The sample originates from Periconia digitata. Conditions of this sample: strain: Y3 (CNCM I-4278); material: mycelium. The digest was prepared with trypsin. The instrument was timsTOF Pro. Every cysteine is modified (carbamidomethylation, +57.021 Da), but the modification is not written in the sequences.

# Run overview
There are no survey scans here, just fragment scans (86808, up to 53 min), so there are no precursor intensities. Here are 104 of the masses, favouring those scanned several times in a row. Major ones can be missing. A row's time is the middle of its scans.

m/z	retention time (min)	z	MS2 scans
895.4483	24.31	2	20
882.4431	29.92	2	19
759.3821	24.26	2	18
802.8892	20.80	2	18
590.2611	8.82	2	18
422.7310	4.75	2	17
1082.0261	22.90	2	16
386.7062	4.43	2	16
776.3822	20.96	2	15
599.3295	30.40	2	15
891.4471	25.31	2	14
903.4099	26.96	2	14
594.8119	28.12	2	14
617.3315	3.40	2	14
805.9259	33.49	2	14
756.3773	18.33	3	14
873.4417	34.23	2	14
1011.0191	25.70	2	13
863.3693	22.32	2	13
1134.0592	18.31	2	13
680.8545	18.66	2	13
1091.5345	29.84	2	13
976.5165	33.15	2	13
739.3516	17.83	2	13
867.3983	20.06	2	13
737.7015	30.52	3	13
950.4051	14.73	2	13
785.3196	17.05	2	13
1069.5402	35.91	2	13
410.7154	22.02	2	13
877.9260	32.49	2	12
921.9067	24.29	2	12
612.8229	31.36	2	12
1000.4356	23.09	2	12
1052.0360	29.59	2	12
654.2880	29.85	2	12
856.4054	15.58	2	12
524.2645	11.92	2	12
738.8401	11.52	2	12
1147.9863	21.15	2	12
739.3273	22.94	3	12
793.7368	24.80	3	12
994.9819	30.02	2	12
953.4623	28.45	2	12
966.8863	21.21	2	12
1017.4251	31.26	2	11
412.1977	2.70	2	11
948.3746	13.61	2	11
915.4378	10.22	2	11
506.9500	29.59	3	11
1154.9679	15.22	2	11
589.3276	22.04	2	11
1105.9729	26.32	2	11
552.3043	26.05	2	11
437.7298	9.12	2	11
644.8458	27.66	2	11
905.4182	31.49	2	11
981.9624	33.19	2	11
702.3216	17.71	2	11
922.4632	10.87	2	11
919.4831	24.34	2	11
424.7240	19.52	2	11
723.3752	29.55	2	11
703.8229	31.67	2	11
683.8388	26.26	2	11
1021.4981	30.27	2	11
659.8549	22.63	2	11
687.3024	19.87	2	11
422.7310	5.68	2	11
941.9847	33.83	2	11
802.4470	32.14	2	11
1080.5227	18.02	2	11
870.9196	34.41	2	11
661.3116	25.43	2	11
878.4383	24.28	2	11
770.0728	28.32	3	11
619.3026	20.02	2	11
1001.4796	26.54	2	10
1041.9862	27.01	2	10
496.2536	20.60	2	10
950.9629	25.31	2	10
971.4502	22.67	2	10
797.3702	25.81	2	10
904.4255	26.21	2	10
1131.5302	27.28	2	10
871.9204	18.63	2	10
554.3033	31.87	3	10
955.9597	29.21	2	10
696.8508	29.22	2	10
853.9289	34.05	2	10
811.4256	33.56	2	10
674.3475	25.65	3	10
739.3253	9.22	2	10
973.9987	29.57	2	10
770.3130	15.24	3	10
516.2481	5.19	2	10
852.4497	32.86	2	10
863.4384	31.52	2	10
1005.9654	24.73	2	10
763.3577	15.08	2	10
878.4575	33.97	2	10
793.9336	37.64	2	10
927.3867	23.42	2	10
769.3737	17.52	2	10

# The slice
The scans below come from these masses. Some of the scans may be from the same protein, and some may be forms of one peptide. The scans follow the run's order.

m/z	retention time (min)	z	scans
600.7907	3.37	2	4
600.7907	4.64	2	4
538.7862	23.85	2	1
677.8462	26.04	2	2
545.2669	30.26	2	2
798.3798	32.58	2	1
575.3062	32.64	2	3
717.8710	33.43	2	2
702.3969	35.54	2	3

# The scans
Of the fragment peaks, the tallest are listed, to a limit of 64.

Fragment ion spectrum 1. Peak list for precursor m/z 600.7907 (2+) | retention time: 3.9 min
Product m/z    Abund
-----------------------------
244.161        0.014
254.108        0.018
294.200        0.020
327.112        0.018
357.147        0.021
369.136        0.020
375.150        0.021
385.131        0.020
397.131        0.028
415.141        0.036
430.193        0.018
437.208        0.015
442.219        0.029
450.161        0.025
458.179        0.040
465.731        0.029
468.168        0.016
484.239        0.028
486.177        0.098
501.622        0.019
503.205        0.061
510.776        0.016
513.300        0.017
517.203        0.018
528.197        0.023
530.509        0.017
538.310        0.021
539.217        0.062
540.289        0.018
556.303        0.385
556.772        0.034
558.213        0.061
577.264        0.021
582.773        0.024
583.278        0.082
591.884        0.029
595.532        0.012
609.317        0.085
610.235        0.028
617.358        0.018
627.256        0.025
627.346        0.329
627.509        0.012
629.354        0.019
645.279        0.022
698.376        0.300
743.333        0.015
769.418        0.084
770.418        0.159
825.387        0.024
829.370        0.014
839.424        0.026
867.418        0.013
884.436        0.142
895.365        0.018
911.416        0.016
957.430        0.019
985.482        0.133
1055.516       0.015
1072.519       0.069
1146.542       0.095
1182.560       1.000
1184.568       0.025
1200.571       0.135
Top candidate: QSTDAAAPTNPK
Est. probability: 99%
Protein: Mitochondrial ribosomal protein L12 (PDIGIT_LOCUS10741, A0A9W4UJ86)
Peak annotations:
- 244.161: y2
- 375.150: internal STDA
- 415.141: b4-NH3
- 442.219: y4-NH3
- 484.239: y10-H2O 2+
- 486.177: b5-NH3
- 503.205: b5
- 556.303: y5
- 627.256: b7-H2O
- 627.346: y6
- 645.279: b7
- 698.376: y7
- 769.418: y8
- 867.418: y9-NH3
- 884.436: y9
- 957.430: b10
- 985.482: y10
- 1072.519: y11
- 1200.571: precursor

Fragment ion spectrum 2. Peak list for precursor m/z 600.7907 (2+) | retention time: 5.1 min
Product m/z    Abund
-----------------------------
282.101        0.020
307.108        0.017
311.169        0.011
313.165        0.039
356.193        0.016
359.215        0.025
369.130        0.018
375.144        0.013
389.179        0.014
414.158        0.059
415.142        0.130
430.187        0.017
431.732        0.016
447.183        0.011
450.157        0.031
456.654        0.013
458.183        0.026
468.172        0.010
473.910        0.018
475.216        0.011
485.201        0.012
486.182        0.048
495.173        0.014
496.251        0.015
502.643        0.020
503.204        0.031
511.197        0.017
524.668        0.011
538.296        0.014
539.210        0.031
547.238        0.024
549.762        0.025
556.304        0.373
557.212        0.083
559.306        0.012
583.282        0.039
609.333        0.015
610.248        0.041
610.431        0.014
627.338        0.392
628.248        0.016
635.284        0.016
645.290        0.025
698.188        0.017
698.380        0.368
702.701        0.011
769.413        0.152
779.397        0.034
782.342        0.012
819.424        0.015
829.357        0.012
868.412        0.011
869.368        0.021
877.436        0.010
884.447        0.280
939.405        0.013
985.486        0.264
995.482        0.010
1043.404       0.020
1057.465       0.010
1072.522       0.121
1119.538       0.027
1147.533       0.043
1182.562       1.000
Same precursor as scan 1. Recurring here: scan 1's b7, y5, y6, y7, y8, y9, y10 and y11.
Top candidate: QSTDAAAPTNPK
Est. probability: 99%
Protein: Mitochondrial ribosomal protein L12 (PDIGIT_LOCUS10741, A0A9W4UJ86)
Peak annotations:
- 311.169: internal AAAP
- 414.158: b4-H2O
- 415.142: b4-NH3
- 485.201: b5-H2O
- 486.182: b5-NH3
- 503.204: b5
- 538.296: y5-H2O
- 556.304: y5
- 557.212: b6-NH3
- 609.333: y6-H2O
- 627.338: y6
- 628.248: b7-NH3
- 645.290: b7
- 698.380: y7
- 769.413: y8
- 884.447: y9
- 939.405: b10-H2O
- 985.486: y10
- 1072.522: y11

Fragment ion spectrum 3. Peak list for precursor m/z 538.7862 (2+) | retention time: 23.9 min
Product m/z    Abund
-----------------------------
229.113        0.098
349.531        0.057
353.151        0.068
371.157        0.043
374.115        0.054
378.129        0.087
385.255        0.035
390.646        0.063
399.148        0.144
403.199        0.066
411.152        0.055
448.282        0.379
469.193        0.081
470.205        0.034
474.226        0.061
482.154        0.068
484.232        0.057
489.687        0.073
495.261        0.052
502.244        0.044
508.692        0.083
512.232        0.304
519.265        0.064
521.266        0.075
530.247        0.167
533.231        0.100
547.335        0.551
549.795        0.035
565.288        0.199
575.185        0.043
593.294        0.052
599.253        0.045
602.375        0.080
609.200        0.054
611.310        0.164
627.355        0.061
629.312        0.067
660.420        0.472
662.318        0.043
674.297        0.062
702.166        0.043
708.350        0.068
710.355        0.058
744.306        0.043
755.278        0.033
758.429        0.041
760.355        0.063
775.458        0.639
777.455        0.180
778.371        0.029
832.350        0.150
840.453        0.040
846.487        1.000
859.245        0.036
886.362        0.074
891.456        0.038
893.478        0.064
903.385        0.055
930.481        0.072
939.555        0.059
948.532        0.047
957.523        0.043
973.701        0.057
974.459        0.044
Top candidate: ETADLVSTLK
Est. probability: 99%
Protein: Mitochondrial ribosomal protein L12 (PDIGIT_LOCUS10741, A0A9W4UJ86)
Peak annotations:
- 399.148: b4-H2O
- 448.282: y4
- 512.232: b5-H2O
- 530.247: b5
- 547.335: y5
- 611.310: b6-H2O
- 629.312: b6
- 660.420: y6
- 758.429: y7-NH3
- 775.458: y7
- 846.487: y8
- 930.481: b9

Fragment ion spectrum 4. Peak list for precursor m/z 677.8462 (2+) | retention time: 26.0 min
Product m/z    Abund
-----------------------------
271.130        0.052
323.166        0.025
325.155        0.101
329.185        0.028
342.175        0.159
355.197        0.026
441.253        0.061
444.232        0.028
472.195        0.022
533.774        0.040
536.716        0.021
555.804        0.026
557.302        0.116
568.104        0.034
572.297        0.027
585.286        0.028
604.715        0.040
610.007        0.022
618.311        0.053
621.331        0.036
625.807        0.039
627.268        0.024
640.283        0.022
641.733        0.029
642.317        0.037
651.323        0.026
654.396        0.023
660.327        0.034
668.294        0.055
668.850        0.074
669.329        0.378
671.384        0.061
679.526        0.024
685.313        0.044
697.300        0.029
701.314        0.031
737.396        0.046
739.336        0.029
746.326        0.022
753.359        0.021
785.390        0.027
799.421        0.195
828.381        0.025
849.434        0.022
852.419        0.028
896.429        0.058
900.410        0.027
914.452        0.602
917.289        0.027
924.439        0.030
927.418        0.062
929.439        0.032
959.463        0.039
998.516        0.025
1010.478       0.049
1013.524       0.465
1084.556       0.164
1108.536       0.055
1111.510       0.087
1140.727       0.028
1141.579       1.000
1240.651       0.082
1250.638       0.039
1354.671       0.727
Top candidate: NVGAVDELEVGPR
Est. probability: 99%
Protein: Tr-type G domain-containing protein (PDIGIT_LOCUS5458, A0A9W4XHS6)
Peak annotations:
- 342.175: b4
- 533.774: y10-H2O 2+
- 557.302: y5
- 668.294: b7-NH3
- 668.850: precursor-H2O 2+
- 669.329: precursor-NH3 2+
- 685.313: b7
- 799.421: y7
- 914.452: y8
- 1013.524: y9
- 1084.556: y10
- 1141.579: y11
- 1240.651: y12

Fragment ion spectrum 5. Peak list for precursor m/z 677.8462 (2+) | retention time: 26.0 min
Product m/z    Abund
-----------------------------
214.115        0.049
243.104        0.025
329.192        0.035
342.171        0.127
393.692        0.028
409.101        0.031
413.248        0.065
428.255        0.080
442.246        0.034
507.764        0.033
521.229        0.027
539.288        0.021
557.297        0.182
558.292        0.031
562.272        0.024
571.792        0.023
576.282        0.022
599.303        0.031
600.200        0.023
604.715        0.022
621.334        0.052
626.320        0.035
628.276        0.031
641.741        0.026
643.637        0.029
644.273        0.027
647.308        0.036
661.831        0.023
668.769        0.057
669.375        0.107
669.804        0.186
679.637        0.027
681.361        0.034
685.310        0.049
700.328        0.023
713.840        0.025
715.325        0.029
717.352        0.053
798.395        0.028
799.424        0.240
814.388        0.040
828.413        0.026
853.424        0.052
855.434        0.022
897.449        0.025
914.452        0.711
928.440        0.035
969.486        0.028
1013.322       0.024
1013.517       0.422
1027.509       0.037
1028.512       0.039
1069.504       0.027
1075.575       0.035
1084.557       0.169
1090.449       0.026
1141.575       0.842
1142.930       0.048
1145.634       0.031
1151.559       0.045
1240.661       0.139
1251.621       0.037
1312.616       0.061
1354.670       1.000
Same precursor as scan 4 and at about the same time. The peaks in common include scan 4's b7, y5, y7, y8, y9, y10, y11 and y12.
Top candidate: NVGAVDELEVGPR
Est. probability: 99%
Protein: Tr-type G domain-containing protein (PDIGIT_LOCUS5458, A0A9W4XHS6)
Peak annotations:
- 214.115: b2
- 329.192: y3
- 342.171: b4
- 428.255: y4
- 539.288: y5-H2O
- 557.297: y5
- 685.310: b7
- 798.395: b8
- 799.424: y7
- 914.452: y8
- 1013.517: y9
- 1084.557: y10
- 1141.575: y11
- 1240.661: y12

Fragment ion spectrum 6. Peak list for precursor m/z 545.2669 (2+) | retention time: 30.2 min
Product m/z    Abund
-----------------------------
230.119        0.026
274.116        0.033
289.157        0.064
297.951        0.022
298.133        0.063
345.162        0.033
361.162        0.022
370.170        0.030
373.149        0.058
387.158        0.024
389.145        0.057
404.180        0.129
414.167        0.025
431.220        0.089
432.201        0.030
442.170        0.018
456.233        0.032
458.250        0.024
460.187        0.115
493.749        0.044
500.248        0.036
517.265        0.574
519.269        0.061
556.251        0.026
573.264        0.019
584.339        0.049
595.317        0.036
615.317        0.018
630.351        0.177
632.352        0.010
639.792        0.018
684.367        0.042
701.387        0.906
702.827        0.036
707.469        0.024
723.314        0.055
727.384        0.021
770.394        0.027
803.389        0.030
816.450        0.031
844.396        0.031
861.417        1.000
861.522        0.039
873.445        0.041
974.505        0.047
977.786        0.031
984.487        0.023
Top candidate: DLCALIDNR
Est. probability: 99%
Protein: Nuclear pore complex protein (PDIGIT_LOCUS14405, A0A9W4XZ33)
Peak annotations:
- 289.157: y2
- 387.158: y3-NH3
- 389.145: b3
- 404.180: y3
- 431.220: y7 2+
- 442.170: b4-H2O
- 460.187: b4
- 500.248: y4-NH3
- 517.265: y4
- 573.264: b5
- 630.351: y5
- 684.367: y6-NH3
- 701.387: y6
- 844.396: y7-NH3
- 861.417: y7
- 974.505: y8

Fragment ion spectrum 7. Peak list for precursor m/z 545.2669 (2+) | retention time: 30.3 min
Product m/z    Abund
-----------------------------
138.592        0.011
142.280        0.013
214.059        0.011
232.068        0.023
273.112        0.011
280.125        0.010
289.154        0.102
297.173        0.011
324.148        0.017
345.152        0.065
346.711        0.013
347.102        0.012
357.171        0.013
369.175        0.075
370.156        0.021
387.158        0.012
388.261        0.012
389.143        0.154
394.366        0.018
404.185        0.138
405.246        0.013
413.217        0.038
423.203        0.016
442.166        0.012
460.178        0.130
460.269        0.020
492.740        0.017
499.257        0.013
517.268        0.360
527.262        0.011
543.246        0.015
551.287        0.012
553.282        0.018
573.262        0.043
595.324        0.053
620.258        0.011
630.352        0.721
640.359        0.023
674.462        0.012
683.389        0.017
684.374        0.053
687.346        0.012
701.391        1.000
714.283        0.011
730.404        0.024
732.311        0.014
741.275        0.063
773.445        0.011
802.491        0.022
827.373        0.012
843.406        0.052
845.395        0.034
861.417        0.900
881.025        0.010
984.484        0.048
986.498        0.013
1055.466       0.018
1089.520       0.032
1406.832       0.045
The same precursor as scan 6 and at about the same time. The peaks in common include that scan's b4, b5, y2, y3, y4, y5, y6 and y7.
Top candidate: DLCALIDNR
Est. probability: 99%
Protein: Nuclear pore complex protein (PDIGIT_LOCUS14405, A0A9W4XZ33)
Peak annotations:
- 289.154: y2
- 387.158: y3-NH3
- 389.143: b3
- 404.185: y3
- 442.166: b4-H2O
- 460.178: b4
- 499.257: y4-H2O
- 517.268: y4
- 573.262: b5
- 630.352: y5
- 683.389: y6-H2O
- 684.374: y6-NH3
- 701.391: y6
- 843.406: y7-H2O
- 861.417: y7
- 1089.520: precursor

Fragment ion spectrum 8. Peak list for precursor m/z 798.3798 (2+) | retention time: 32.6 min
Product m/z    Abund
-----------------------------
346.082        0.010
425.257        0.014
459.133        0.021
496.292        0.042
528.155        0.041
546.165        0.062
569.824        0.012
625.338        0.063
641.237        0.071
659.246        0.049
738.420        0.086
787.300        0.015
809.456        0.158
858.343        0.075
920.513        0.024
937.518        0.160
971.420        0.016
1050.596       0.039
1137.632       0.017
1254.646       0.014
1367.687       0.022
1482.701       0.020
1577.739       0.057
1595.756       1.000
Top candidate: [Acetyl]-ADDDSLQALEALHR
Est. probability: 99%
Protein: Nuclear pore complex protein (PDIGIT_LOCUS14405, A0A9W4XZ33)
Peak annotations:
- 425.257: y3
- 459.133: b4
- 496.292: y4
- 528.155: b5-H2O
- 546.165: b5
- 625.338: y5
- 641.237: b6-H2O
- 659.246: b6
- 738.420: y6
- 787.300: b7
- 809.456: y7
- 858.343: b8
- 937.518: y8
- 971.420: b9
- 1050.596: y9
- 1137.632: y10
- 1367.687: y12
- 1482.701: y13
- 1595.756: precursor

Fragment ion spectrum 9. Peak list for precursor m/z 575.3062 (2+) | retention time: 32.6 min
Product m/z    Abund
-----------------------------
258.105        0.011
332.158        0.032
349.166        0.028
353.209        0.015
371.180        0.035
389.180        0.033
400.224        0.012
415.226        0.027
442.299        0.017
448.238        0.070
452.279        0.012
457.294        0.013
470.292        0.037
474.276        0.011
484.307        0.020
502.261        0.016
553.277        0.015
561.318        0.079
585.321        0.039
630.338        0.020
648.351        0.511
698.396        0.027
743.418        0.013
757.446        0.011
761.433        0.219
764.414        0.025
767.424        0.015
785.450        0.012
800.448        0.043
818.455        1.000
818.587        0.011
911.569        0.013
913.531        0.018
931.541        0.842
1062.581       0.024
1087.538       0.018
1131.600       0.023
Top candidate: SMLGLSLVDSK
Est. probability: 99%
Protein: Mitochondrial ribosomal protein L12 (PDIGIT_LOCUS10741, A0A9W4UJ86)
Peak annotations:
- 332.158: b3
- 349.166: y3
- 371.180: b4-H2O
- 389.180: b4
- 448.238: y4
- 502.261: b5
- 561.318: y5
- 630.338: y6-H2O
- 648.351: y6
- 743.418: y7-H2O
- 761.433: y7
- 800.448: y8-H2O
- 818.455: y8
- 913.531: y9-H2O
- 931.541: y9
- 1062.581: y10

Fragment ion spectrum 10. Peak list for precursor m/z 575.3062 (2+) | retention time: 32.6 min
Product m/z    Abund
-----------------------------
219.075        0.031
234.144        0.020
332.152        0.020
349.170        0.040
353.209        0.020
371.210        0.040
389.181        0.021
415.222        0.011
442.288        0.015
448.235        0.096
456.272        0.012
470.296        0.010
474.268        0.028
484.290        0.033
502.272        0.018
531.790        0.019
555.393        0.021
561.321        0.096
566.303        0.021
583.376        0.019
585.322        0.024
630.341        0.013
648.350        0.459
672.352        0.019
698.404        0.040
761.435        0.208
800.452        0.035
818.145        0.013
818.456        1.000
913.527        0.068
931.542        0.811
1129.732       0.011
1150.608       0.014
The same precursor as scan 9 and at about the same time. Shared peaks include scan 9's b5, y3, y4, y5, y6, y7, y8 and y9.
Top candidate: SMLGLSLVDSK
Est. probability: 99%
Protein: Mitochondrial ribosomal protein L12 (PDIGIT_LOCUS10741, A0A9W4UJ86)
Peak annotations:
- 219.075: b2
- 234.144: y2
- 349.170: y3
- 389.181: b4
- 448.235: y4
- 474.268: a5
- 502.272: b5
- 531.790: y10 2+
- 561.321: y5
- 566.303: precursor-H2O 2+
- 630.341: y6-H2O
- 648.350: y6
- 761.435: y7
- 800.452: y8-H2O
- 818.456: y8
- 913.527: y9-H2O
- 931.542: y9

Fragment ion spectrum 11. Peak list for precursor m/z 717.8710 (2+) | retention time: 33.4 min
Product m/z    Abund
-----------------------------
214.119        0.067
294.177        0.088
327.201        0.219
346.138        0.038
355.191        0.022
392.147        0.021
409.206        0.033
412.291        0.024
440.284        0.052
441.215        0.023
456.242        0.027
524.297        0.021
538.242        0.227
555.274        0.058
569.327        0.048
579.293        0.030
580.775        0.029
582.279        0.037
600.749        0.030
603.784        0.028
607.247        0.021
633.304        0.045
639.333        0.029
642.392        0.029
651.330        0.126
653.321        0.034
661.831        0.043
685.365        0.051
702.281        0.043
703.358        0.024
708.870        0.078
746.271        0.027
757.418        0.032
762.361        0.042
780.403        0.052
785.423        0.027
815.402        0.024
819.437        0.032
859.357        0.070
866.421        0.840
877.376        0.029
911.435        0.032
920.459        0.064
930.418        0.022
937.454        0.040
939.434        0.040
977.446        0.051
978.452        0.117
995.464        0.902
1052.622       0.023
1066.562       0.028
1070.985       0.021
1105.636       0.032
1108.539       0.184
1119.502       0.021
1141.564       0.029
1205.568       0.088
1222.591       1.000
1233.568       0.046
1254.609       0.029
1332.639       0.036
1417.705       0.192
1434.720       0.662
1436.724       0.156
Top candidate: LVNLESQLEDFK
Est. probability: 99%
Protein: Nuclear pore complex protein (PDIGIT_LOCUS14405, A0A9W4XZ33)
Peak annotations:
- 214.119: internal VN
- 294.177: y2
- 327.201: b3
- 409.206: y3
- 412.291: a4
- 440.284: b4
- 456.242: internal VNLE
- 538.242: y4
- 569.327: b5
- 639.333: b6-NH3
- 651.330: y5
- 708.870: precursor-H2O 2+
- 762.361: y6-NH3
- 866.421: y7
- 977.446: y8-H2O
- 995.464: y8
- 1108.539: y9
- 1141.564: b10
- 1205.568: y10-NH3
- 1222.591: y10

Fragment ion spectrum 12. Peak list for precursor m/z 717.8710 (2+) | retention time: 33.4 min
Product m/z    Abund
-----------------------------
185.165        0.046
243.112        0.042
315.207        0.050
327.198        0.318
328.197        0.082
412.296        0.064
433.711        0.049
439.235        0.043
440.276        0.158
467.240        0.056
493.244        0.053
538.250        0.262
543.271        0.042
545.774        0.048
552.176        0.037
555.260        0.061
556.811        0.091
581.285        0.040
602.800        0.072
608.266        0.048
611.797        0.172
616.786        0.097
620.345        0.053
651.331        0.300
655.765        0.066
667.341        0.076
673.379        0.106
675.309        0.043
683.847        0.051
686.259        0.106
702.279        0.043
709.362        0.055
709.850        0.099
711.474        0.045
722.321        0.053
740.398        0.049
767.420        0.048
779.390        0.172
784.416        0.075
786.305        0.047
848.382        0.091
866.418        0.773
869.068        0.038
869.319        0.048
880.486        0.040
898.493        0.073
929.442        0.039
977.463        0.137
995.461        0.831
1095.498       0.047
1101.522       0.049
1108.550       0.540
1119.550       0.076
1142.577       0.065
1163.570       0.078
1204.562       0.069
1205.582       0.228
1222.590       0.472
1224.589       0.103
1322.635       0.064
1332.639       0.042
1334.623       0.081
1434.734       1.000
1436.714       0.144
The same precursor as scan 11 and at about the same time. Recurring here: that scan's b3, y4, y5, y7, y8, y9 and y10.
Top candidate: LVNLESQLEDFK
Est. probability: 99%
Protein: Nuclear pore complex protein (PDIGIT_LOCUS14405, A0A9W4XZ33)
Peak annotations:
- 185.165: a2
- 327.198: b3
- 433.711: y7 2+
- 538.250: y4
- 545.774: y9-H2O 2+
- 602.800: y10-H2O 2+
- 611.797: y10 2+
- 651.331: y5
- 709.362: precursor-NH3 2+
- 779.390: y6
- 784.416: b7
- 866.418: y7
- 977.463: y8-H2O
- 995.461: y8
- 1108.550: y9
- 1222.590: y10
- 1434.734: precursor

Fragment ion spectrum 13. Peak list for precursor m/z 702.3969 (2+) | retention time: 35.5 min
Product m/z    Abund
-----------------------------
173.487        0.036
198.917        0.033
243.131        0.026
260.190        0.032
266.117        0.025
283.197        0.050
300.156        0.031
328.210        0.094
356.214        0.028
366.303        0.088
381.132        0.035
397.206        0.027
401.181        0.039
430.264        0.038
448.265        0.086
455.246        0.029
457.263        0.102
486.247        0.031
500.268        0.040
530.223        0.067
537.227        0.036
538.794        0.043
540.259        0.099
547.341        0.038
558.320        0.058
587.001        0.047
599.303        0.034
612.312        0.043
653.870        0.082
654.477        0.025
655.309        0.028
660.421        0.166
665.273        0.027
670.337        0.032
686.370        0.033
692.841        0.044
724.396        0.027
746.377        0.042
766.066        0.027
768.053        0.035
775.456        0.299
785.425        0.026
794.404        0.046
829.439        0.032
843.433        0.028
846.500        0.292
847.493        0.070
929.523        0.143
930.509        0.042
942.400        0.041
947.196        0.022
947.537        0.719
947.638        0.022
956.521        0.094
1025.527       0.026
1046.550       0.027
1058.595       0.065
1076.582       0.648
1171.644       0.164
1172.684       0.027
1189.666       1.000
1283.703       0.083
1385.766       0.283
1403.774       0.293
Compared with scan 3, the neutral mass is about 327.22 Da heavier. Recurring here: scan 3's y5, y6, y7 and y8. Shifted by that mass: scan 3's b6 to 956.521 (b9 here).
Top candidate: TLLETADLVSTLK
Est. probability: 99%
Protein: Mitochondrial ribosomal protein L12 (PDIGIT_LOCUS10741, A0A9W4UJ86)
Peak annotations:
- 243.131: internal LE
- 300.156: internal ADL
- 356.214: internal LLE
- 430.264: y4-H2O
- 457.263: b4
- 538.794: y10 2+
- 547.341: y5
- 558.320: b5
- 660.421: y6
- 775.456: y7
- 846.500: y8
- 929.523: y9-H2O
- 930.509: y9-NH3
- 947.537: y9
- 956.521: b9
- 1076.582: y10
- 1171.644: y11-H2O
- 1189.666: y11

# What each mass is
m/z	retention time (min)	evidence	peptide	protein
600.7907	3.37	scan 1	QSTDAAAPTNPK	Mitochondrial ribosomal protein L12 (A0A9W4UJ86)
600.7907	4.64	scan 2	QSTDAAAPTNPK	Mitochondrial ribosomal protein L12 (A0A9W4UJ86)
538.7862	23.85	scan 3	ETADLVSTLK	Mitochondrial ribosomal protein L12 (A0A9W4UJ86)
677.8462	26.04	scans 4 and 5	NVGAVDELEVGPR	Tr-type G domain-containing protein (A0A9W4XHS6)
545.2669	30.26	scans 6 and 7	DLCALIDNR	Nuclear pore complex protein (A0A9W4XZ33)
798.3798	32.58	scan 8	[Acetyl]-ADDDSLQALEALHR	Nuclear pore complex protein (A0A9W4XZ33)
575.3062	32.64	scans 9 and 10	SMLGLSLVDSK	Mitochondrial ribosomal protein L12 (A0A9W4UJ86)
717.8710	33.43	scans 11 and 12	LVNLESQLEDFK	Nuclear pore complex protein (A0A9W4XZ33)
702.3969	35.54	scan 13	TLLETADLVSTLK	Mitochondrial ribosomal protein L12 (A0A9W4UJ86)

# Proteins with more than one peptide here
- Scans 1, 2, 3, 9, 10 and 13: 4 peptides of Mitochondrial ribosomal protein L12 (PDIGIT_LOCUS10741, A0A9W4UJ86). These scans cover residues 39-50, 62-74 and 137-147 of its 183 residues.
- Scans 6, 7, 8, 11 and 12: 3 peptides of Nuclear pore complex protein (PDIGIT_LOCUS14405, A0A9W4XZ33). These scans cover residues 2-24 and 32-43 of its 1670 residues.